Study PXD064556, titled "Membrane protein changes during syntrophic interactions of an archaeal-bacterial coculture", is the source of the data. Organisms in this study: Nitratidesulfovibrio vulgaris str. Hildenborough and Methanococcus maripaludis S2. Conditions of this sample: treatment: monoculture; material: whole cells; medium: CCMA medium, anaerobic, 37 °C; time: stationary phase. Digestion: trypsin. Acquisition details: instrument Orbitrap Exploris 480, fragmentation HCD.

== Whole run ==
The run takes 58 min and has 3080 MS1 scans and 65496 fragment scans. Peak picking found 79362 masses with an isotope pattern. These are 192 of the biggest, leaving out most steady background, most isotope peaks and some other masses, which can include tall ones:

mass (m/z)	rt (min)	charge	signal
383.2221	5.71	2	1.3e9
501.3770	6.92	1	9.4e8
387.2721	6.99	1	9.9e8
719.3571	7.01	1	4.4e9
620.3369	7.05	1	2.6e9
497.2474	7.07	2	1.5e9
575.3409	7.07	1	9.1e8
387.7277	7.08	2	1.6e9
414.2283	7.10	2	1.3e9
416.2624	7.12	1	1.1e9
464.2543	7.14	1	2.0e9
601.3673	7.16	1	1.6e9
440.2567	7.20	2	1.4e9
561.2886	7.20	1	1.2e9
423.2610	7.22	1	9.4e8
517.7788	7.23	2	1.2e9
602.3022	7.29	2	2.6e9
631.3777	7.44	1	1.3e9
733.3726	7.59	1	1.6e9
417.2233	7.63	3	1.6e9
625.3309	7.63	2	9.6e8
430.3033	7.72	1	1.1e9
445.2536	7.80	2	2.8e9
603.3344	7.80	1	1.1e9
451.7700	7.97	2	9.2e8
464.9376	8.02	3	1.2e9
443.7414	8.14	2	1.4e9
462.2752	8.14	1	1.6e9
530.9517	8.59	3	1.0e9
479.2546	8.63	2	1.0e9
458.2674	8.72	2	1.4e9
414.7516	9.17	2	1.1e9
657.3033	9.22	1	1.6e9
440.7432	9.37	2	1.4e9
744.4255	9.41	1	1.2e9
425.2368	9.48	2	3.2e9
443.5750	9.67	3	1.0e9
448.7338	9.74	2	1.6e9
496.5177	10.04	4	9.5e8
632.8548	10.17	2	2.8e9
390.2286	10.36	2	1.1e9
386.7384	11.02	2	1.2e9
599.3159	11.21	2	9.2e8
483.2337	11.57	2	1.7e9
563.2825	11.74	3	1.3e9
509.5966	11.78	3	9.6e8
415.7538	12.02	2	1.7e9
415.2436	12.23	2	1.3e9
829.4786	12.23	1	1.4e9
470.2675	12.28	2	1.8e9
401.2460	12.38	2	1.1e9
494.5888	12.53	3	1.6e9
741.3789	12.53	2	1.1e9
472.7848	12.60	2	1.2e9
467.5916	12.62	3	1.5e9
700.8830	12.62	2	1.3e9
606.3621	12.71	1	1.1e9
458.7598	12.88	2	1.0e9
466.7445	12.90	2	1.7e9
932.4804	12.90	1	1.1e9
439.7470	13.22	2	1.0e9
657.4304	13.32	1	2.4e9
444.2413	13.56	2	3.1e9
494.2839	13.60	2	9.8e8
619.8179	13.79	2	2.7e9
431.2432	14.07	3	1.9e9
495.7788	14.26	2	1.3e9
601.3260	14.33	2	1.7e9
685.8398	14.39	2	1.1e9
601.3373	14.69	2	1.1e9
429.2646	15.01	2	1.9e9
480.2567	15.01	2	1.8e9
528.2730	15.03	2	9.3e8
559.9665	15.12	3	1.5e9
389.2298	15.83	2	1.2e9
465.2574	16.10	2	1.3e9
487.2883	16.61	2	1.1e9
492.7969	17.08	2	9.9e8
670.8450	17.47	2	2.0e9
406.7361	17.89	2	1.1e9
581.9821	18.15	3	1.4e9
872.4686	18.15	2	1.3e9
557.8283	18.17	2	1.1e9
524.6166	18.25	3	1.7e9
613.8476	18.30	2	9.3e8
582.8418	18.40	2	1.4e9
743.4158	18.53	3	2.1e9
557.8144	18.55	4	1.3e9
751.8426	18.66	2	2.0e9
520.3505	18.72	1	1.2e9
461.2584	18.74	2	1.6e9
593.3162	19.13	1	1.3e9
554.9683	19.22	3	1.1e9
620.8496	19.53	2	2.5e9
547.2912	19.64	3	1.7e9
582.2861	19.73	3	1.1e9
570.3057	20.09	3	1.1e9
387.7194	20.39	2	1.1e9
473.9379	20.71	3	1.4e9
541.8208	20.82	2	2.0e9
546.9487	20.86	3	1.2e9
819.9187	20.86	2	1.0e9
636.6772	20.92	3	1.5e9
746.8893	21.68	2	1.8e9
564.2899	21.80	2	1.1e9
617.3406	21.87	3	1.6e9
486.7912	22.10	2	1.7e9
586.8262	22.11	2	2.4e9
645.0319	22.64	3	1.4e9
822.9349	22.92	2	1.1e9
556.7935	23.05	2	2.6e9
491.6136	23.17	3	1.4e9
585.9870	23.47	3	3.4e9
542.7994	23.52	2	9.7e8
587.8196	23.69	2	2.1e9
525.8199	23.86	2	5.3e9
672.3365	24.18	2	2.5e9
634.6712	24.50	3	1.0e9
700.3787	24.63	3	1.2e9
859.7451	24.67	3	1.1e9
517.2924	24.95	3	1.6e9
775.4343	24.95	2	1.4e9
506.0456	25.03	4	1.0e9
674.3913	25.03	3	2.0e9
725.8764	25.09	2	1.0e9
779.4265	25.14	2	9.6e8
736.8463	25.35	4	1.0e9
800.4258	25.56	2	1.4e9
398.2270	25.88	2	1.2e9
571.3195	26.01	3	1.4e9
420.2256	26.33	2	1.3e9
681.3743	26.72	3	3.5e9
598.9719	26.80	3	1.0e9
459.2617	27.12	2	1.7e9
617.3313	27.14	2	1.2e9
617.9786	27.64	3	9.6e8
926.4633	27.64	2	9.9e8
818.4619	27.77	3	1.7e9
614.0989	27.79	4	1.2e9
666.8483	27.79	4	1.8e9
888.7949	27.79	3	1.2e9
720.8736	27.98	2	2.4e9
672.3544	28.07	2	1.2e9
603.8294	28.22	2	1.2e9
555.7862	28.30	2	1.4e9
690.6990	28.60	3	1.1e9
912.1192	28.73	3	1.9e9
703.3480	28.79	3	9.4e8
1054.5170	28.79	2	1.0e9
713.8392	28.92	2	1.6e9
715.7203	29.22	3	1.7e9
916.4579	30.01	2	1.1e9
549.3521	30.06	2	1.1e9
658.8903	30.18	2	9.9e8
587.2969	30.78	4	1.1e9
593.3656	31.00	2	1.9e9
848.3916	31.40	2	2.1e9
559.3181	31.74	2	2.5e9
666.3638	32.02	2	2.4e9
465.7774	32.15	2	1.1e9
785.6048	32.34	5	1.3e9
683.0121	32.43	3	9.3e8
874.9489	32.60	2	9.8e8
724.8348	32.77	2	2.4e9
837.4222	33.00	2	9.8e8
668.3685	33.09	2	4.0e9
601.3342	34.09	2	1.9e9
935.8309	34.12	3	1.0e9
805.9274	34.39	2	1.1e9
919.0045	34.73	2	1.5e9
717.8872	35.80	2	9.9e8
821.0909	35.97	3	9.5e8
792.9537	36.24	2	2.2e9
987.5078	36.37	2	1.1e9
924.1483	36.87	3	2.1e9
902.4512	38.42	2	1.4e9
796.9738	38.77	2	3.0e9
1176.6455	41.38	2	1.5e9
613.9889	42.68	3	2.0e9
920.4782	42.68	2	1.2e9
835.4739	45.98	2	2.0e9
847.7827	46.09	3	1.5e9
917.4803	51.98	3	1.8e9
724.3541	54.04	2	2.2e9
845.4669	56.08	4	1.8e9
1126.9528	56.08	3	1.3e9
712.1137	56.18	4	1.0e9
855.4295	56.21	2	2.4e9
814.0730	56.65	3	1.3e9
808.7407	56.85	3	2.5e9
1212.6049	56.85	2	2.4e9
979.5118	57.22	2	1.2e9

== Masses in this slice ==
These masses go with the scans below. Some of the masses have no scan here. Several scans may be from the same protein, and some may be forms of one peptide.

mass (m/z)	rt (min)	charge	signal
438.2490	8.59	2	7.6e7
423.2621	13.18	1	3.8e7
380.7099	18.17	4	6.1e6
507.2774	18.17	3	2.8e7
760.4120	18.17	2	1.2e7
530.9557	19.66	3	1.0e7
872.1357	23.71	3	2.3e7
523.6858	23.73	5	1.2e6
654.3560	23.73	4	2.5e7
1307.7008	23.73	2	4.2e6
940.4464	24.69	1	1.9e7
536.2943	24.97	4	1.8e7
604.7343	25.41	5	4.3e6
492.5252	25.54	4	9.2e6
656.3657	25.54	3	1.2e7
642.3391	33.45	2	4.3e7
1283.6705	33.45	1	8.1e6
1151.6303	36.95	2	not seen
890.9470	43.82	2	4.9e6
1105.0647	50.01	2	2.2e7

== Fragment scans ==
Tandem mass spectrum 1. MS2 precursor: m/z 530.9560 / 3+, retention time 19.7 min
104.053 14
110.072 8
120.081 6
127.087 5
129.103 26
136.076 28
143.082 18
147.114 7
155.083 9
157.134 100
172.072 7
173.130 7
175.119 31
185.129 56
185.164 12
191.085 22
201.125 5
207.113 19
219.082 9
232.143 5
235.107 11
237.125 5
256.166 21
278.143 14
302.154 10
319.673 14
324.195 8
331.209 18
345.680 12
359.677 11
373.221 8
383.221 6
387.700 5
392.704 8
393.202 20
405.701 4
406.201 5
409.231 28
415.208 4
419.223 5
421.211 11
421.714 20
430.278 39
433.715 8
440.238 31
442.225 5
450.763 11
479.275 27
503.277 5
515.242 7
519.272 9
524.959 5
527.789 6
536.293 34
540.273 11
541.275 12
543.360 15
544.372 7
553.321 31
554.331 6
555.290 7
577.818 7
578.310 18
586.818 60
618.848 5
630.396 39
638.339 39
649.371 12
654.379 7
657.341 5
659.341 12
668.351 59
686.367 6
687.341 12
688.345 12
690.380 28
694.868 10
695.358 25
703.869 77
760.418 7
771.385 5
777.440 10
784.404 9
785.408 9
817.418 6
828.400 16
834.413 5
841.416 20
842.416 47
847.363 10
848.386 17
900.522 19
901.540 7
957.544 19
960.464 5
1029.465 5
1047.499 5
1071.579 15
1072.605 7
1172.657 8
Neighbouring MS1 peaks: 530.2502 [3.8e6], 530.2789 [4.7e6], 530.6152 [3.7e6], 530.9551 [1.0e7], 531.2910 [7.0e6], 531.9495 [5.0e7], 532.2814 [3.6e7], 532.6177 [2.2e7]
Peak annotations:
- 175.119: y1
- 440.238: y4
- 553.321: y5
- 690.380: y6
- 900.522: y8
- 450.763: y8²⁺
- 957.544: y9
- 479.275: y9²⁺
- 1071.579: y10
- 536.293: y10²⁺
- 586.818: y11²⁺
- 668.351: y12²⁺
- 703.869: y13²⁺
- 760.418: y14²⁺
- 185.129: b2
- 256.166: b3
- 577.818: y11-H2O²⁺
- 578.310: y11-NH3²⁺
- 659.341: y12-H2O²⁺
- 694.868: y13-H2O²⁺
- 695.358: y13-NH3²⁺
- 157.134: a2
- 524.959: precursor-H2O³⁺
- 127.087: int. GP-CO
- 155.083: int. GP
- 172.072: int. NG
- 207.113: int. AY-CO
- 235.107: int. AY
- 110.072: immonium H
- 136.076: immonium Y
Best hit: ALAYTNGPLHLGHAR
Confidence in the match: near certain, 99%
Next best: none

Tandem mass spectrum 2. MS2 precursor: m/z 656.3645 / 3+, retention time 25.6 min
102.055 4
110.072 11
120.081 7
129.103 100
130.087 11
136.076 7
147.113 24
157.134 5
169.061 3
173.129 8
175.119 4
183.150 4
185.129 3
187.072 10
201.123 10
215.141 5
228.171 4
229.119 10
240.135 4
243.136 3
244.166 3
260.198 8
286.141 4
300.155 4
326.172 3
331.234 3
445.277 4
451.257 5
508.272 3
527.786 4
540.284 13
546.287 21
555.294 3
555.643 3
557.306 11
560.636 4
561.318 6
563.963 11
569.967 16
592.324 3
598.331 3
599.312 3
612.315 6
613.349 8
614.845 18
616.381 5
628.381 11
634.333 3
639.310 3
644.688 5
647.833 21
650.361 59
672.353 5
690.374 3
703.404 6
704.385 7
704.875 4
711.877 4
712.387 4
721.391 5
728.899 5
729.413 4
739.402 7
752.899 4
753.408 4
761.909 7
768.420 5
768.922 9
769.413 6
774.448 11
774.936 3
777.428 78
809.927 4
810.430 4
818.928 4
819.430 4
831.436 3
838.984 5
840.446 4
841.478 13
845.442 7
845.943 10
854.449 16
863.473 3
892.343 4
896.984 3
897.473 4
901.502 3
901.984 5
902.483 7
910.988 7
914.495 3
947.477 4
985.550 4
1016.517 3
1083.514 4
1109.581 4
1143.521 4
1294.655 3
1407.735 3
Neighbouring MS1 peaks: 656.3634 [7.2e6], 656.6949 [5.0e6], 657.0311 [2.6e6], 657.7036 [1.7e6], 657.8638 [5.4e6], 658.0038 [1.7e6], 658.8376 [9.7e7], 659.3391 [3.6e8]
Peak annotations:
- 147.113: y1
- 260.198: y2
- 331.234: y3
- 445.277: y4
- 901.502: y7
- 451.257: y7²⁺
- 1016.517: y8
- 614.845: y10²⁺
- 672.353: y11²⁺
- 728.899: y12²⁺
- 777.428: y13²⁺
- 841.478: y14²⁺
- 561.318: y14³⁺
- 613.349: y16³⁺
- 187.072: b2
- 286.141: b3
- 739.402: b7
- 761.909: b13²⁺
- 818.928: b14²⁺
- 854.449: b15²⁺
- 910.988: b16²⁺
- 129.103: y1-H2O
- 130.087: y1-NH3
- 768.420: y13-H2O²⁺
- 768.922: y13-NH3²⁺
- 169.061: b2-H2O
- 721.391: b7-H2O
- 752.899: b13-H2O²⁺
- 809.927: b14-H2O²⁺
- 845.442: b15-H2O²⁺
- 845.943: b15-NH3²⁺
- 901.984: b16-H2O²⁺
- 902.483: b16-NH3²⁺
- 102.055: a1
- 650.361: precursor-H2O³⁺
- 157.134: int. AI-CO
- 185.129: int. AI
- 201.123: int. ID-CO
- 228.171: int. VK
- 229.119: int. ID
- 326.172: int. PID
- 110.072: immonium H
- 136.076: immonium Y
- 810.430: b14-H2O²⁺ isotope
- 819.430: b14²⁺ isotope
Best hit: EGVKPIDIVDRYHNAIK
Confidence in the match: near certain, 99%
Next best: none

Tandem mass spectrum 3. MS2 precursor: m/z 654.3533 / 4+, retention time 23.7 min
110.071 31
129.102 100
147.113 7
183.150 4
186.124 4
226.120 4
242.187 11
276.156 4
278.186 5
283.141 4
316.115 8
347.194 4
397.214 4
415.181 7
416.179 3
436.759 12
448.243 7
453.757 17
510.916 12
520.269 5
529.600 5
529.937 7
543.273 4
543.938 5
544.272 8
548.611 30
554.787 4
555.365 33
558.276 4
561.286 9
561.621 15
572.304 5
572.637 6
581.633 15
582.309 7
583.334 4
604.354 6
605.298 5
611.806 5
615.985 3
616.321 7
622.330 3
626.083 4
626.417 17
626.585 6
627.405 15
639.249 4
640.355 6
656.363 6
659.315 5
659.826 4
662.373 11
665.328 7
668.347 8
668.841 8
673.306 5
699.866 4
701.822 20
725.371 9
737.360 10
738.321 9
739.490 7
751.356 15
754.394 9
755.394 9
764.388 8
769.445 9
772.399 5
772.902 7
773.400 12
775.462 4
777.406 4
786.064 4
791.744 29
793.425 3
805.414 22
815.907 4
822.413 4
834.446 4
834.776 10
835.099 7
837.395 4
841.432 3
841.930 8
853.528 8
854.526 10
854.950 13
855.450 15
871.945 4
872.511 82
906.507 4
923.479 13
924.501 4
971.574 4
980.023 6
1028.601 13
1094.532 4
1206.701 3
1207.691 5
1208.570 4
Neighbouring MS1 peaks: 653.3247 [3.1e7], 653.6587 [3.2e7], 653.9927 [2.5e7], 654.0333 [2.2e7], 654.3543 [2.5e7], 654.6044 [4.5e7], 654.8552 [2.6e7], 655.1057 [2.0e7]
Peak annotations:
- 147.113: y1
- 276.156: y2
- 347.194: y3
- 448.243: y4
- 662.373: y6
- 775.462: y7
- 872.511: y8
- 436.759: y8²⁺
- 971.574: y9
- 1028.601: y10
- 583.334: y11²⁺
- 640.355: y12²⁺
- 805.414: y16²⁺
- 854.950: y17²⁺
- 923.479: y18²⁺
- 615.985: y18³⁺
- 980.023: y19²⁺
- 791.744: y23³⁺
- 834.446: y24³⁺
- 626.083: y24⁴⁺
- 242.187: b2
- 656.363: b6
- 769.445: b7
- 906.507: b8
- 453.757: b8²⁺
- 668.347: b13²⁺
- 725.371: b14²⁺
- 529.600: b15³⁺
- 822.413: b16²⁺
- 548.611: b16³⁺
- 871.945: b17²⁺
- 581.633: b17³⁺
- 129.102: y1-H2O
- 316.115: int. GEE
- 415.181: int. GEEV
- 110.071: immonium H
- 529.937: b15³⁺ isotope
- 616.321: y18³⁺ isotope
- 834.776: y24³⁺ isotope
- 855.450: y17²⁺ isotope
Best hit: LKGEEVIHVGGTDNHGVPITLTAEK
Confidence in the match: near certain, 99%
Next best: none
Looks chimeric with: GKM[+15.9949]PQPVPANANLAPLVAR, 3+, precursor 654.03. Ions: b2 186.124, y5 555.365, b5 558.276, b7 754.394, y8 853.528, y12 1206.701

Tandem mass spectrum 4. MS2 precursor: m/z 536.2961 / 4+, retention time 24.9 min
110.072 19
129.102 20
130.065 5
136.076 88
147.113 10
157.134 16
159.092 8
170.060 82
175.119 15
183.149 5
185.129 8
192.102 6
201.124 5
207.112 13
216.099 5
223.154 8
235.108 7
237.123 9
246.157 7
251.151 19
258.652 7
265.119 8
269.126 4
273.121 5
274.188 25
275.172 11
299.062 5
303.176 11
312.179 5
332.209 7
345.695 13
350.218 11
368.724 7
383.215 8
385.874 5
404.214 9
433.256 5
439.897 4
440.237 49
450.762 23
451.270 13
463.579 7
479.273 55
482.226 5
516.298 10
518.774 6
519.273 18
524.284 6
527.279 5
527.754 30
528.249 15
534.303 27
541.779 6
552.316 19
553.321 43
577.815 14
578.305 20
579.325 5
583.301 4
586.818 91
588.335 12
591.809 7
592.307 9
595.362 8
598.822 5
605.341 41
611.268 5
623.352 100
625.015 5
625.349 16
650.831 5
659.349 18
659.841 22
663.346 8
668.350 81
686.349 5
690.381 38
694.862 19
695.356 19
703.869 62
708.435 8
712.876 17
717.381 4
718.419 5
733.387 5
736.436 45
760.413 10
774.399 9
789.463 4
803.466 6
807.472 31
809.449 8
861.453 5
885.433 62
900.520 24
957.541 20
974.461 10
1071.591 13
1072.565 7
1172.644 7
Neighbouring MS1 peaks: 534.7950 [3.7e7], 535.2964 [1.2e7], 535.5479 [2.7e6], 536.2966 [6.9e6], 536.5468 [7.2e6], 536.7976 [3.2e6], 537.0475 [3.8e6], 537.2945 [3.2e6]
Compared with scan 1, the neutral mass is about 551.31 Da heavier. Recurring here: that scan's y8, y8²⁺, y9, y9²⁺, y11²⁺, y12²⁺, y13²⁺ and y14²⁺. Moved by the same mass: that scan's b2 to 736.436 (b7 here), b3 to 807.472 (b8 here).
Peak annotations:
- 175.119: y1
- 246.157: y2
- 383.215: y3
- 440.237: y4
- 553.321: y5
- 690.381: y6
- 345.695: y6²⁺
- 803.466: y7
- 900.520: y8
- 450.762: y8²⁺
- 957.541: y9
- 479.273: y9²⁺
- 586.818: y11²⁺
- 668.350: y12²⁺
- 703.869: y13²⁺
- 760.413: y14²⁺
- 251.151: b2
- 350.218: b3
- 451.270: b4
- 552.316: b5
- 623.352: b6
- 312.179: b6²⁺
- 736.436: b7
- 368.724: b7²⁺
- 807.472: b8
- 1071.591: b10
- 577.815: y11-H2O²⁺
- 578.305: y11-NH3²⁺
- 659.349: y12-H2O²⁺
- 659.841: y12-NH3²⁺
- 694.862: y13-H2O²⁺
- 695.356: y13-NH3²⁺
- 332.209: b3-H2O
- 433.256: b4-H2O
- 534.303: b5-H2O
- 605.341: b6-H2O
- 303.176: b6-H2O²⁺
- 718.419: b7-H2O
- 789.463: b8-H2O
- 223.154: a2
- 595.362: a6
- 157.134: int. AL-CO
- 185.129: int. AL
- 201.124: int. VT
- 207.112: int. AY-CO
- 216.099: int. TN
- 235.108: int. AY
- 237.123: int. YT-CO
- 265.119: int. YT
- 269.126: int. NGP
- 273.121: int. TNG
- 110.072: immonium H
- 136.076: immonium Y
Best hit: HLVTTALAYTNGPLHLGHAR
Confidence in the match: near certain, 99%
Next best: none

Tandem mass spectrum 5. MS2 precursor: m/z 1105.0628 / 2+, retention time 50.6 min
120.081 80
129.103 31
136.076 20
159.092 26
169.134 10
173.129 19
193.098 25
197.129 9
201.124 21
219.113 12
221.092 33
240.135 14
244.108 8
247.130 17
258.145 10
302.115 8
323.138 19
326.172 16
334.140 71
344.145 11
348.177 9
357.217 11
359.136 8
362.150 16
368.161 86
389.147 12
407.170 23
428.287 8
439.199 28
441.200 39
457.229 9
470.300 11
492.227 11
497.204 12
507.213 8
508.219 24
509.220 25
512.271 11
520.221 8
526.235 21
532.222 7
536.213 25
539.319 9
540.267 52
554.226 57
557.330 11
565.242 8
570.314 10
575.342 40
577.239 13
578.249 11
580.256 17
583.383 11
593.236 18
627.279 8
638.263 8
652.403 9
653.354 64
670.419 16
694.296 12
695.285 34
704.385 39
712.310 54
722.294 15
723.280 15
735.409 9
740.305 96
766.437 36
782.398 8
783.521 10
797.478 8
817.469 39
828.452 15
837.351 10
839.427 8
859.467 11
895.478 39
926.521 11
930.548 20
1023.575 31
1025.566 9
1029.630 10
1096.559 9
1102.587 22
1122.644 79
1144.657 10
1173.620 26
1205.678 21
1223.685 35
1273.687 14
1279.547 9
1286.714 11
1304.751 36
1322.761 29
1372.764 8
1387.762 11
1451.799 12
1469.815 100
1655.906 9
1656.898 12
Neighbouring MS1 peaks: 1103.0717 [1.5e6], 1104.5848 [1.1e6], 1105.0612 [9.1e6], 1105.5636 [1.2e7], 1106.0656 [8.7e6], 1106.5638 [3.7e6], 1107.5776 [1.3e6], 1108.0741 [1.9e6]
Peak annotations:
- 247.130: y2
- 348.177: y3
- 575.342: y5
- 704.385: y6
- 817.469: y7
- 930.548: y8
- 1029.630: y9
- 1144.657: y10
- 1273.687: y11
- 1372.764: y12
- 1469.815: y13
- 735.409: y13²⁺
- 1655.906: y14
- 828.452: y14²⁺
- 221.092: b2
- 368.161: b3
- 439.199: b4
- 554.226: b5
- 740.305: b6
- 837.351: b7
- 557.330: y5-H2O
- 1451.799: y13-H2O
- 536.213: b5-H2O
- 722.294: b6-H2O
- 193.098: a2
- 712.310: a6
- 1096.559: precursor-NH3²⁺
- 326.172: int. PVE
- 334.140: int. FAD
- 357.217: int. EKV
- 428.287: int. KVTV
- 441.200: int. PVED
- 457.229: int. EDVI
- 470.300: int. IEKV
- 497.204: int. YFAD
- 520.221: int. FADW
- 540.267: int. PVEDV
- 653.354: int. PVEDVI
- 120.081: immonium F
- 136.076: immonium Y
- 159.092: immonium W
- 1656.898: y14 isotope
Best hit: GYFADWPVEDVIIEKVTVE
Confidence in the match: near certain, 99%
Next best: none
Looks chimeric with: IDDYIAMTIAGSVGDAQSLIR, 2+, precursor 1105.07. Ions: b3 344.145, b4 507.213, y8 859.467, y11 1102.587, y12 1173.620, y13 1286.714, y14 1387.762

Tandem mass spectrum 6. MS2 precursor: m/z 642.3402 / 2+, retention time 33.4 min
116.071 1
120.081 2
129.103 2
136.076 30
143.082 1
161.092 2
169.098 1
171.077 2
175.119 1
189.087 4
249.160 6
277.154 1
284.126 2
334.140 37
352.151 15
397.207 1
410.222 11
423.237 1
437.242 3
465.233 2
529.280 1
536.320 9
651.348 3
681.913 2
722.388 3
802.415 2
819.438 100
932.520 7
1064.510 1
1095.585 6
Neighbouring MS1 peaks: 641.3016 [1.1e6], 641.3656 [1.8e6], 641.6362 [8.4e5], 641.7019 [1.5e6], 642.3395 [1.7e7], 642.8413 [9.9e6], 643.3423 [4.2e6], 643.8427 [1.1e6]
Peak annotations:
- 175.119: y1
- 423.237: y3
- 536.320: y4
- 651.348: y5
- 722.388: y6
- 819.438: y7
- 410.222: y7²⁺
- 932.520: y8
- 1095.585: y9
- 189.087: b2
- 352.151: b3
- 465.233: b4
- 802.415: y7-NH3
- 171.077: b2-H2O
- 334.140: b3-H2O
- 161.092: a2
- 437.242: a4
- 169.098: int. PA
- 249.160: int. YI-CO
- 277.154: int. YI
- 284.126: int. PAD
- 397.207: int. IPAD
- 120.081: immonium F
- 136.076: immonium Y
Best hit: STYIPADIFTR
Confidence in the match: near certain, 99%
Next best: none

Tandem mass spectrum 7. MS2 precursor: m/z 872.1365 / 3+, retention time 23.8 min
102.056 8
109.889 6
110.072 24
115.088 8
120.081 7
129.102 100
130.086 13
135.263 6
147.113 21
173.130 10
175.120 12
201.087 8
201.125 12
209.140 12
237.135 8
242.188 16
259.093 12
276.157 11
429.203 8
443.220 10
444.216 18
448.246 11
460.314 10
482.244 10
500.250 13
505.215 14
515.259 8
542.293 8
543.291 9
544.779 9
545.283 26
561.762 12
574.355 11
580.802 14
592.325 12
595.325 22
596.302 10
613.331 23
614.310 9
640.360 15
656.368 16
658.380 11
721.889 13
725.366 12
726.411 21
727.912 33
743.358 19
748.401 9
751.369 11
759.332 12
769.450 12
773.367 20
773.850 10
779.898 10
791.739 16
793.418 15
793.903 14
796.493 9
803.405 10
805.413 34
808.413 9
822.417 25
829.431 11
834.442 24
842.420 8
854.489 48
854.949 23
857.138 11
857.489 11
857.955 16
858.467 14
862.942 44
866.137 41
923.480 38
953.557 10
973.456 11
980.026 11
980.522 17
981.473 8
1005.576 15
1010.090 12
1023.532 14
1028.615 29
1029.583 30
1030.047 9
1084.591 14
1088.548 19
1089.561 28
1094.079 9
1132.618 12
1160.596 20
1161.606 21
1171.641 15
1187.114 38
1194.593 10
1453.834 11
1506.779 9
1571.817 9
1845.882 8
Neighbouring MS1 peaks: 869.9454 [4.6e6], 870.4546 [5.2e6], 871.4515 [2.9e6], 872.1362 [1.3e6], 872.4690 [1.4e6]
The same neutral mass as scan 3, at another charge and at about the same time. Shared peaks include scan 3's y10, y12²⁺, y16²⁺, y17²⁺, y18²⁺, y19²⁺, y23³⁺ and y24³⁺.
Peak annotations:
- 147.113: y1
- 276.157: y2
- 448.246: y4
- 1028.615: y10
- 640.360: y12²⁺
- 748.401: y14²⁺
- 805.413: y16²⁺
- 854.949: y17²⁺
- 923.480: y18²⁺
- 980.026: y19²⁺
- 1094.079: y21²⁺
- 1187.114: y23²⁺
- 791.739: y23³⁺
- 834.442: y24³⁺
- 242.188: b2
- 656.368: b6
- 769.450: b7
- 1005.576: b9
- 725.366: b14²⁺
- 793.903: b15²⁺
- 822.417: b16²⁺
- 129.102: y1-H2O
- 130.086: y1-NH3
- 854.489: y8-H2O
- 953.557: y9-H2O
- 862.942: b17-H2O²⁺
- 1161.606: b23-NH3²⁺
- 866.137: precursor-H2O³⁺
- 102.056: immonium E
- 110.072: immonium H
- 980.522: y19²⁺ isotope
Best hit: LKGEEVIHVGGTDNHGVPITLTAEK
Confidence in the match: near certain, 99%
Next best: none

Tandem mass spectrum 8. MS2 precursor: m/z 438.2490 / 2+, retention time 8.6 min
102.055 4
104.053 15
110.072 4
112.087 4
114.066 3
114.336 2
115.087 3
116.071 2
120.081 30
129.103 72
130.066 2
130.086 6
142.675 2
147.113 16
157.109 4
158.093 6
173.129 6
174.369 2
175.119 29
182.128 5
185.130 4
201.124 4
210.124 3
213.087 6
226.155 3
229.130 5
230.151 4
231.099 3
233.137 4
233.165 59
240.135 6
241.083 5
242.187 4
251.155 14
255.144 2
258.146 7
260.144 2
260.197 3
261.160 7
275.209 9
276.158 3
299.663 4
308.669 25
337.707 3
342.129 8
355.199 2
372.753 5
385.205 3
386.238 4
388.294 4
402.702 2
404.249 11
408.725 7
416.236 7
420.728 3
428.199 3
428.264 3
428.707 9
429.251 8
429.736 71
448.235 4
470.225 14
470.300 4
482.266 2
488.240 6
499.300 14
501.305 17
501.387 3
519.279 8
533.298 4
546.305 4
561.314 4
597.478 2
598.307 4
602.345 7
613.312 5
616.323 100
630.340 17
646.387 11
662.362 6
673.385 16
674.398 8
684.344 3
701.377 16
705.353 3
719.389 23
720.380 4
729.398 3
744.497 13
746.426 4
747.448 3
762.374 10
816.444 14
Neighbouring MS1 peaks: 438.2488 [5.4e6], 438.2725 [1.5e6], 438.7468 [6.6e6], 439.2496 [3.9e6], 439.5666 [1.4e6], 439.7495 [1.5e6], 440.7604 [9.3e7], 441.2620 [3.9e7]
Peak annotations:
- 175.119: y1
- 448.235: y4
- 561.314: y5
- 662.362: y6
- 719.389: y7
- 428.264: b4
- 499.300: b5
- 630.340: b6
- 701.377: b7
- 157.109: y1-H2O
- 158.093: y1-NH3
- 229.130: y2-NH3
- 613.312: b6-NH3
- 684.344: b7-NH3
- 602.345: a6
- 673.385: a7
- 429.736: precursor-NH3²⁺
- 104.053: immonium M
- 112.087: immonium R-NH3
Best hit: RGTIAMAR
Confidence in the match: likely, 75%
Next best: RGTLAMAR - long shot, 25%
These differ only by I and L, which have the same mass.

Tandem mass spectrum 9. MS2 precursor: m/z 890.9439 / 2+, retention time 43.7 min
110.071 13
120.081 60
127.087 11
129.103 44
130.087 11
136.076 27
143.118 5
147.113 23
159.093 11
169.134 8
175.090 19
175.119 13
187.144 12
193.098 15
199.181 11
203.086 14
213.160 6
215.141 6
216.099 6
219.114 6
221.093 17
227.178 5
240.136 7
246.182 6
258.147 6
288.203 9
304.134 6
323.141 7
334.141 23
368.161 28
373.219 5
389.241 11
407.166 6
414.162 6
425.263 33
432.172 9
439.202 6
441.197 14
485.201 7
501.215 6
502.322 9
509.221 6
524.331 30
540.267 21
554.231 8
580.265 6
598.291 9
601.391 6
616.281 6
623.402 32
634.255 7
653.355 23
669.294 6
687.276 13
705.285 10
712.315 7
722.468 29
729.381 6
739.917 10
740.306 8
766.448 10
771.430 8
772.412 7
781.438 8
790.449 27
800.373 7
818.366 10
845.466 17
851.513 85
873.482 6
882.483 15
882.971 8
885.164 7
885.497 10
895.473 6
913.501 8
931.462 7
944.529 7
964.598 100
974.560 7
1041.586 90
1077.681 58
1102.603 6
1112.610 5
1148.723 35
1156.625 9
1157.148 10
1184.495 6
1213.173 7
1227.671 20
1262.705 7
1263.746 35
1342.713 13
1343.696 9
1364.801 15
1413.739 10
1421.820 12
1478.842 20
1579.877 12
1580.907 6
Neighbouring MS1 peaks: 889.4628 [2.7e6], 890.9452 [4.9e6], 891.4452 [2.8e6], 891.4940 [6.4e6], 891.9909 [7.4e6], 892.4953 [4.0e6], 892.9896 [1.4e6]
Against scan 5, the neutral mass is about 428.24 Da lighter. The peaks in common include that scan's b2, b3, b4, b5 and b6. Shifted by that mass: scan 5's y7 to 389.241 (y3 here), y8 to 502.322 (y4 here), y9 to 601.391 (y5 here), y11 to 845.466 (y7 here), y12 to 944.529 (y8 here).
Peak annotations:
- 147.113: y1
- 389.241: y3
- 502.322: y4
- 601.391: y5
- 845.466: y7
- 944.529: y8
- 1041.586: y9
- 1227.671: y10
- 1342.713: y11
- 1413.739: y12
- 221.093: b2
- 368.161: b3
- 439.202: b4
- 554.231: b5
- 740.306: b6
- 129.103: y1-H2O
- 130.087: y1-NH3
- 258.147: y2-H2O
- 193.098: a2
- 712.315: a6
- 334.141: int. FAD
- 441.197: int. PVED
- 540.267: int. PVEDV
- 653.355: int. PVEDVI
- 120.081: immonium F
- 136.076: immonium Y
- 159.093: immonium W
Best hit: GYFADWPVEDVIIEK
Confidence in the match: near certain, 99%
Next best: none
Looks chimeric with: AMTGGTDALIEVVVHLR, 2+, precursor 891.49. Ions: y1 175.119, b2 203.086, y2 288.203, b3 304.134, y3 425.263, y4 524.331, y5 623.402, b7 634.255, b8 705.285, y6 722.468, y7 851.513, b10 931.462, y8 964.598, y9 1077.681, y10 1148.723, y11 1263.746, y12 1364.801, y13 1421.820, y14 1478.842, y15 1579.877

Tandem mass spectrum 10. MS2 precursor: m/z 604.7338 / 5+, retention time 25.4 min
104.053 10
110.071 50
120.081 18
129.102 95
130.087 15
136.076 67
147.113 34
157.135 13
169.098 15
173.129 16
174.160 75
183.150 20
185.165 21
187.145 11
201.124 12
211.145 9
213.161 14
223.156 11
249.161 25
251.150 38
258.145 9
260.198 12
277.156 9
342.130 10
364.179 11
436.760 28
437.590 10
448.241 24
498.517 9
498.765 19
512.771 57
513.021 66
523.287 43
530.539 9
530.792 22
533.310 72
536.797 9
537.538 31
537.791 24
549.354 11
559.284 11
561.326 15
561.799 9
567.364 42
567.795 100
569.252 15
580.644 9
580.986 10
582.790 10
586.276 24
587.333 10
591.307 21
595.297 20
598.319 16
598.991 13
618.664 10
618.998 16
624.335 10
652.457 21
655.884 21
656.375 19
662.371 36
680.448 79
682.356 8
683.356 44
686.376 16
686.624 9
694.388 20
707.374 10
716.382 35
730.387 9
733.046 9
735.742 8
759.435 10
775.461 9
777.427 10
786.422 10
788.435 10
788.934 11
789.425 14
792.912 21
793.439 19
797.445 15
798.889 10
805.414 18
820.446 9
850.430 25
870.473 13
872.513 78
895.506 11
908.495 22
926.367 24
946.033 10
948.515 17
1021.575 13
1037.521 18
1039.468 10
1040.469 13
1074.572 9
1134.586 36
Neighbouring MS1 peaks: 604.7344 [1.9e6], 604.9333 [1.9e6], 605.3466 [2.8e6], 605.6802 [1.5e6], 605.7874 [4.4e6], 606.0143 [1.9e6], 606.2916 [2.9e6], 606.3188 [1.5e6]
Peak annotations:
- 147.113: y1
- 448.241: y4
- 561.326: y5
- 662.371: y6
- 775.461: y7
- 872.513: y8
- 436.760: y8²⁺
- 805.414: y16²⁺
- 277.156: b2
- 655.884: b11²⁺
- 437.590: b11³⁺
- 870.473: b16²⁺
- 580.644: b16³⁺
- 618.664: b17³⁺
- 683.356: b19³⁺
- 716.382: b20³⁺
- 786.422: b22³⁺
- 129.102: y1-H2O
- 130.087: y1-NH3
- 258.145: y2-H2O
- 249.161: a2
- 110.071: immonium H
- 136.076: immonium Y
- 618.998: b17³⁺ isotope
Best hit: YLKLKGEEVIHVGGTDNHGVPITLTAEK via the M+1 peak
Confidence in the match: very likely, 90%
Next best: none

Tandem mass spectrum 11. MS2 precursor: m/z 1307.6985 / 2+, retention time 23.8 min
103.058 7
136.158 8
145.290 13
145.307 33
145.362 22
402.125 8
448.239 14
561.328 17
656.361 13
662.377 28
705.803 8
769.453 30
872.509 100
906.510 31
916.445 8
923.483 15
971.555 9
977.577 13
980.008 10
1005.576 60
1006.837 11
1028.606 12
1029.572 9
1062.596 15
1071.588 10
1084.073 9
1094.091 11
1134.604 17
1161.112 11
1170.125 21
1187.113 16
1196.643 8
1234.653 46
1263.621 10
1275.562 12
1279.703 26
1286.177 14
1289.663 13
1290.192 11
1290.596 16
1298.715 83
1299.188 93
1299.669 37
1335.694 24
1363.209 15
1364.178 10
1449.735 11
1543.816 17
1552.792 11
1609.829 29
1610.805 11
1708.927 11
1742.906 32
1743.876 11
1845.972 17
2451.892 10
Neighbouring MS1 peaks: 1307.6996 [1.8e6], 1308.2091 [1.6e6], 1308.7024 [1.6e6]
The same neutral mass as scan 3, in a different charge state and at about the same time. The peaks in common include that scan's b7, b8, y4, y6, y8, y10, y18²⁺ and y19²⁺.
Peak annotations:
- 448.239: y4
- 561.328: y5
- 662.377: y6
- 872.509: y8
- 1028.606: y10
- 1279.703: y12
- 1552.792: y15
- 1609.829: y16
- 1845.972: y18
- 923.483: y18²⁺
- 980.008: y19²⁺
- 1029.572: y20²⁺
- 1094.091: y21²⁺
- 1187.113: y23²⁺
- 656.361: b6
- 769.453: b7
- 906.510: b8
- 1005.576: b9
- 1062.596: b10
- 1335.694: b13
- 1449.735: b14
- 1742.906: b17
- 1084.073: b21²⁺
- 1134.604: b22²⁺
- 1170.125: b23²⁺
- 1234.653: b24²⁺
- 1161.112: b23-H2O²⁺
- 977.577: a9
- 1298.715: precursor-H2O²⁺
- 1299.188: precursor-NH3²⁺
Best hit: LKGEEVIHVGGTDNHGVPITLTAEK
Confidence in the match: near certain, 99%
Next best: none

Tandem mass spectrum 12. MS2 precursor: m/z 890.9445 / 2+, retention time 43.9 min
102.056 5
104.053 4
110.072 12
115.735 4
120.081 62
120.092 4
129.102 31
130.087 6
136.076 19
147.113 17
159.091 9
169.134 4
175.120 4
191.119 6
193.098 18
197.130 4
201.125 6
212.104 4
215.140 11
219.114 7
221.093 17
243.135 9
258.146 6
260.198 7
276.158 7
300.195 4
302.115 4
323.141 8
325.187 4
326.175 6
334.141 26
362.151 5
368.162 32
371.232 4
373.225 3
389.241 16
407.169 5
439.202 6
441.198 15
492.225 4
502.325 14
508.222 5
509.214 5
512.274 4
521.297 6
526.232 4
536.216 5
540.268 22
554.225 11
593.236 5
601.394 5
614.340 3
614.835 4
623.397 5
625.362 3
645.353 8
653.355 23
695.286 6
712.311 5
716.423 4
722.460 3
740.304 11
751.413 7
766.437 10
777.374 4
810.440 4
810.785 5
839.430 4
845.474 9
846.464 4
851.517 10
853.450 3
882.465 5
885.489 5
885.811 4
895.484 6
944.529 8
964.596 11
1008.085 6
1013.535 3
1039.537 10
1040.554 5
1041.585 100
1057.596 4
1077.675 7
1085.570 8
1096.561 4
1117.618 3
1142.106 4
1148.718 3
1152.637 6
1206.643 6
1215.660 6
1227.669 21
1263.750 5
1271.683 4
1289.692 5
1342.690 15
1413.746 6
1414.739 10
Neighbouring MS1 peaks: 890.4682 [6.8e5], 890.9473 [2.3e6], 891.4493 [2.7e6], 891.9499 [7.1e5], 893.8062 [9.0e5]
Same precursor as scan 9 and at about the same time. Recurring here: that scan's y4, y5, y7, y8, y9, y10, y11 and y12.
Peak annotations:
- 147.113: y1
- 276.158: y2
- 389.241: y3
- 502.325: y4
- 601.394: y5
- 716.423: y6
- 845.474: y7
- 944.529: y8
- 1041.585: y9
- 521.297: y9²⁺
- 1227.669: y10
- 614.340: y10²⁺
- 1342.690: y11
- 1413.746: y12
- 221.093: b2
- 368.162: b3
- 439.202: b4
- 554.225: b5
- 740.304: b6
- 129.102: y1-H2O
- 130.087: y1-NH3
- 258.146: y2-H2O
- 371.232: y3-H2O
- 536.216: b5-H2O
- 193.098: a2
- 526.232: a5
- 712.311: a6
- 169.134: int. PV-CO
- 191.119: int. FA-CO
- 197.130: int. PV
- 215.140: int. IE-CO
- 219.114: int. FA
- 243.135: int. IE
- 302.115: int. DW
- 334.141: int. FAD
- 441.198: int. PVED
- 540.268: int. PVEDV
- 653.355: int. PVEDVI
- 102.056: immonium E
- 120.081: immonium F
- 136.076: immonium Y
- 159.091: immonium W
- 1414.739: y12 isotope
Best hit: GYFADWPVEDVIIEK
Confidence in the match: near certain, 99%
Next best: none
Looks chimeric with: AMTGGTDALIEVVVHLR, 2+, precursor 891.49. Ions: y1 175.120, y5 623.397, y7 851.517, y8 964.596, y9 1077.675, y10 1148.718, y11 1263.750

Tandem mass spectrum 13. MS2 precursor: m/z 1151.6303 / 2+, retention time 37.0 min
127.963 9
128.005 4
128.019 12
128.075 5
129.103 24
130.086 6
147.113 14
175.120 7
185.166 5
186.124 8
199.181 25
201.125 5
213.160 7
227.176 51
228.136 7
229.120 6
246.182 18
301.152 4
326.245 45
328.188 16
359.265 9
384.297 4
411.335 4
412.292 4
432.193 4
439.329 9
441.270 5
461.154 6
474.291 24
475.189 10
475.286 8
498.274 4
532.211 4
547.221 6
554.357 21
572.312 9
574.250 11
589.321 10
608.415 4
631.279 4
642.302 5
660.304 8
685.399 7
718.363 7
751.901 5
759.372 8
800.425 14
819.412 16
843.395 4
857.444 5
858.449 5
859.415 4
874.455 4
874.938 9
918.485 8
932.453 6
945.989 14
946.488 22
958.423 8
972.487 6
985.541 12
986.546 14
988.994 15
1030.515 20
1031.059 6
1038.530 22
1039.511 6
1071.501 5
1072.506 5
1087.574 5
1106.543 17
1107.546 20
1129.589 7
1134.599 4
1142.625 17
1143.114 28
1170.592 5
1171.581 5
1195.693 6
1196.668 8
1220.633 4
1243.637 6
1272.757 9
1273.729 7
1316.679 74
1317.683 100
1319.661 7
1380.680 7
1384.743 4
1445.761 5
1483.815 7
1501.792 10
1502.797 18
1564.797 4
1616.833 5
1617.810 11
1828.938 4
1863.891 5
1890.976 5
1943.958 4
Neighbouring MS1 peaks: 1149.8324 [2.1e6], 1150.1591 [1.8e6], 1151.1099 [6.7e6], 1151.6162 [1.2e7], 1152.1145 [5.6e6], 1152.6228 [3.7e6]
Peak annotations: no ion series assigned
Best hit: unidentified

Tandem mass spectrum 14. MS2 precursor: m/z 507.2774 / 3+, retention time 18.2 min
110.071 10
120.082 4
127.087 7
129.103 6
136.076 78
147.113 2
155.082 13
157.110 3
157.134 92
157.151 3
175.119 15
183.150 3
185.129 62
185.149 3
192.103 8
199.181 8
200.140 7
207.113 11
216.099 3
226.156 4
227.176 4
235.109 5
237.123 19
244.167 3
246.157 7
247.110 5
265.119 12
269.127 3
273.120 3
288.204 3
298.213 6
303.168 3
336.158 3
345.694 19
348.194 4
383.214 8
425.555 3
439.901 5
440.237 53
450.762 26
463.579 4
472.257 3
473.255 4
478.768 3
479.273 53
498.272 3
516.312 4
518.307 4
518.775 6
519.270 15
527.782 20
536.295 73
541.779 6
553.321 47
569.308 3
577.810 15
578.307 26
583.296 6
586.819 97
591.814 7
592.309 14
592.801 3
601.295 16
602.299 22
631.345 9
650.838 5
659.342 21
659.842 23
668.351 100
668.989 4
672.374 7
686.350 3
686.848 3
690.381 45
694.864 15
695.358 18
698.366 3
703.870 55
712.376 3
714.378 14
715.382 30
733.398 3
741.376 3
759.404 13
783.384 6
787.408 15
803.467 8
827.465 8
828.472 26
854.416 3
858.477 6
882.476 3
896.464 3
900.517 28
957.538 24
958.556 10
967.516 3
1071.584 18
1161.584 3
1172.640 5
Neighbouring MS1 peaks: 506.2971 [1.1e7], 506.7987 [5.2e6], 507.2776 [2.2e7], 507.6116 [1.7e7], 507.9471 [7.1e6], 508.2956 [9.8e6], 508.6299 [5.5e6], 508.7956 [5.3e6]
Compared with scan 1, this peptide measures about 71.04 Da lighter. The peaks in common include scan 1's y8²⁺, y9, y9²⁺, y10, y10²⁺, y11²⁺, y12²⁺ and y13²⁺. Moved by the same mass: scan 1's b3 to 185.129 (b2 here).
Peak annotations:
- 175.119: y1
- 246.157: y2
- 383.214: y3
- 440.237: y4
- 553.321: y5
- 690.381: y6
- 345.694: y6²⁺
- 803.467: y7
- 900.517: y8
- 450.762: y8²⁺
- 957.538: y9
- 479.273: y9²⁺
- 1071.584: y10
- 536.295: y10²⁺
- 1172.640: y11
- 586.819: y11²⁺
- 668.351: y12²⁺
- 703.870: y13²⁺
- 185.129: b2
- 348.194: b3
- 569.308: b11²⁺
- 157.110: y1-H2O
- 527.782: y10-NH3²⁺
- 577.810: y11-H2O²⁺
- 578.307: y11-NH3²⁺
- 659.342: y12-H2O²⁺
- 659.842: y12-NH3²⁺
- 694.864: y13-H2O²⁺
- 695.358: y13-NH3²⁺
- 602.299: b6-H2O
- 157.134: a2
- 127.087: int. GP-CO
- 155.082: int. GP
- 207.113: int. AY-CO
- 216.099: int. TN
- 235.109: int. AY
- 237.123: int. YT-CO
- 247.110: int. YT-H2O
- 265.119: int. YT
- 269.127: int. NGP
- 273.120: int. TNG
- 336.158: int. AYT
- 518.307: int. PLHLG
- 110.071: immonium H
- 136.076: immonium Y
Best hit: LAYTNGPLHLGHAR
Confidence in the match: near certain, 99%
Next best: none

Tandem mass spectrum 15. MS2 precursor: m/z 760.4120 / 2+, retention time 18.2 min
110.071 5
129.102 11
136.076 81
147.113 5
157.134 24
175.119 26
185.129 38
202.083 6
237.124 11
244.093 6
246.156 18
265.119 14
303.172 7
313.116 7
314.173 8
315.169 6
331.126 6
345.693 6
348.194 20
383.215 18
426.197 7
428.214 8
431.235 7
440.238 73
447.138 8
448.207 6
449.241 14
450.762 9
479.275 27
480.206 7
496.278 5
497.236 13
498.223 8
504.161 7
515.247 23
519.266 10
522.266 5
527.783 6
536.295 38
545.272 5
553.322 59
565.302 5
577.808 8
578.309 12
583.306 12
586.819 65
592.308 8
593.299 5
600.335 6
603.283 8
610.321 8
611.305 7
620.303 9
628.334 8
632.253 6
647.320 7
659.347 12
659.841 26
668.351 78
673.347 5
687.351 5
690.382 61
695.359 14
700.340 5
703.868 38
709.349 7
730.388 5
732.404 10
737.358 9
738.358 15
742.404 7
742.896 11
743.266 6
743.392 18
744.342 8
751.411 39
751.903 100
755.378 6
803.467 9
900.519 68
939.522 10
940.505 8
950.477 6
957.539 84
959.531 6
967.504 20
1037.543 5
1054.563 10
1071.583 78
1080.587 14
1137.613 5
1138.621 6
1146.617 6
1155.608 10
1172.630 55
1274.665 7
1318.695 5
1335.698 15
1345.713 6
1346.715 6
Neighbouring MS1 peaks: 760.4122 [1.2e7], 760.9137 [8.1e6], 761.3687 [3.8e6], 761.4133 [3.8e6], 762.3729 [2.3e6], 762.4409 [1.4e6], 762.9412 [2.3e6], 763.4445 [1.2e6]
Same neutral mass as scan 14, at another charge and at about the same time. The peaks in common include that scan's y9, y9²⁺, y10, y10²⁺, y11, y11²⁺, y12²⁺ and y13²⁺.
Peak annotations:
- 175.119: y1
- 246.156: y2
- 383.215: y3
- 440.238: y4
- 553.322: y5
- 690.382: y6
- 803.467: y7
- 900.519: y8
- 450.762: y8²⁺
- 957.539: y9
- 479.275: y9²⁺
- 1071.583: y10
- 536.295: y10²⁺
- 1172.630: y11
- 586.819: y11²⁺
- 1335.698: y12
- 668.351: y12²⁺
- 703.868: y13²⁺
- 185.129: b2
- 348.194: b3
- 449.241: b4
- 620.303: b6
- 967.504: b9
- 1080.587: b10
- 1137.613: b11
- 1274.665: b12
- 1345.713: b13
- 940.505: y9-NH3
- 1054.563: y10-NH3
- 527.783: y10-NH3²⁺
- 1155.608: y11-NH3
- 577.808: y11-H2O²⁺
- 578.309: y11-NH3²⁺
- 659.347: y12-H2O²⁺
- 659.841: y12-NH3²⁺
- 695.359: y13-NH3²⁺
- 545.272: b5-H2O
- 603.283: b6-NH3
- 950.477: b9-NH3
- 157.134: a2
- 592.308: a6
- 751.411: precursor-H2O²⁺
- 751.903: precursor-NH3²⁺
- 237.124: int. YT-CO
- 265.119: int. YT
- 110.071: immonium H
- 136.076: immonium Y
- 1138.621: b11 isotope
- 1346.715: b13 isotope
Best hit: LAYTNGPLHLGHAR
Confidence in the match: near certain, 99%
Next best: none

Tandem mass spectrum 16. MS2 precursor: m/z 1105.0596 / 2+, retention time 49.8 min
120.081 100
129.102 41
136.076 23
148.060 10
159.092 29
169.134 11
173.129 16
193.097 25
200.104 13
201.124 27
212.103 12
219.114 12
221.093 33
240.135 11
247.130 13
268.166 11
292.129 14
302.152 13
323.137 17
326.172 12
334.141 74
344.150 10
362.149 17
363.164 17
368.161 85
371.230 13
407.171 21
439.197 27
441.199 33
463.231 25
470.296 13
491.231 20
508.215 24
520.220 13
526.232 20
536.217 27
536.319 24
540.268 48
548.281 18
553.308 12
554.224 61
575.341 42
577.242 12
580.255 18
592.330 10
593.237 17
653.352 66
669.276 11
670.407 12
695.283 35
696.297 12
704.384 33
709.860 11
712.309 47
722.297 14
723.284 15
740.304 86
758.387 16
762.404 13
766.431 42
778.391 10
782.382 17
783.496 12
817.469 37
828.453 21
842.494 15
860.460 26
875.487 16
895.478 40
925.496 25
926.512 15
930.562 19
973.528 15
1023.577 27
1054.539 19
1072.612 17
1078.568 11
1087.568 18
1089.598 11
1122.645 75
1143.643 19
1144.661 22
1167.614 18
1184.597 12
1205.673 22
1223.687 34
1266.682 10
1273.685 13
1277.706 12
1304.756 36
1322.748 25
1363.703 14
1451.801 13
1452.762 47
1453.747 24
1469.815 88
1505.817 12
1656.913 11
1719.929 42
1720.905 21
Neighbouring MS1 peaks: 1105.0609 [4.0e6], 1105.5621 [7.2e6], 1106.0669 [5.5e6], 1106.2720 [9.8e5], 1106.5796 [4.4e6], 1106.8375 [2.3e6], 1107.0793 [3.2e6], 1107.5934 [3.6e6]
The same precursor as scan 5. The peaks in common include scan 5's y5, y6, y7, y8, y10, y11, y13 and y14²⁺.
Peak annotations:
- 148.060: y1
- 247.130: y2
- 575.341: y5
- 704.384: y6
- 817.469: y7
- 930.562: y8
- 1144.661: y10
- 1273.685: y11
- 1469.815: y13
- 828.453: y14²⁺
- 221.093: b2
- 368.161: b3
- 439.197: b4
- 554.224: b5
- 740.304: b6
- 1451.801: y13-H2O
- 536.217: b5-H2O
- 722.297: b6-H2O
- 193.097: a2
- 526.232: a5
- 712.309: a6
- 326.172: int. PVE
- 334.141: int. FAD
- 371.230: int. IEK
- 441.199: int. PVED
- 470.296: int. IEKV
- 520.220: int. FADW
- 540.268: int. PVEDV
- 653.352: int. PVEDVI
- 120.081: immonium F
- 136.076: immonium Y
- 159.092: immonium W
Best hit: GYFADWPVEDVIIEKVTVE
Confidence in the match: near certain, 99%
Next best: none

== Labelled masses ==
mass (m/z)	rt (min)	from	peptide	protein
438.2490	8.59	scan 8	RGTIAMAR (I or L uncertain)	peptidylprolyl isomerase (A0A2L1CCJ2)
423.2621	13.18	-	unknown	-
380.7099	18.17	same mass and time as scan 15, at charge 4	LAYTNGPLHLGHAR	metG
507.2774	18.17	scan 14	LAYTNGPLHLGHAR	metG
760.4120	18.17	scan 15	LAYTNGPLHLGHAR	metG
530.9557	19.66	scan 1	ALAYTNGPLHLGHAR	metG
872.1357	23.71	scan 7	LKGEEVIHVGGTDNHGVPITLTAEK	metG
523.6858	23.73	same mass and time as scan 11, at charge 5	LKGEEVIHVGGTDNHGVPITLTAEK	metG
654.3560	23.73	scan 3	LKGEEVIHVGGTDNHGVPITLTAEK	metG
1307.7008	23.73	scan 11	LKGEEVIHVGGTDNHGVPITLTAEK	metG
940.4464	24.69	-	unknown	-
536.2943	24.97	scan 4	HLVTTALAYTNGPLHLGHAR	metG
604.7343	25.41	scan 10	YLKLKGEEVIHVGGTDNHGVPITLTAEK via the M+1 peak	metG
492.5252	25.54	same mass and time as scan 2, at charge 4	EGVKPIDIVDRYHNAIK	metG
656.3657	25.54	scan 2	EGVKPIDIVDRYHNAIK	metG
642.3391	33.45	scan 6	STYIPADIFTR	metG
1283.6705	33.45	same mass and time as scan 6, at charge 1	STYIPADIFTR	metG
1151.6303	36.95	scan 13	unknown	-
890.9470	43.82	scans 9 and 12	GYFADWPVEDVIIEK	peptidylprolyl isomerase (A0A2L1CCJ2)
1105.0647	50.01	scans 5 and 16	GYFADWPVEDVIIEKVTVE	peptidylprolyl isomerase (A0A2L1CCJ2)

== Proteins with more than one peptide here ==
- Scans 1, 2, 3, 4, 6, 7, 10, 11, 14 and 15: 7 peptides of Methionine--tRNA ligase (metG, Q6M0E5). These scans cover residues 3-78 of its 663 residues.
- Scans 5, 8, 9, 12 and 16: 3 peptides of peptidylprolyl isomerase (ppiB_1, A0A2L1CCJ2). These scans cover residues 81-88 and 144-162 of its 162 residues.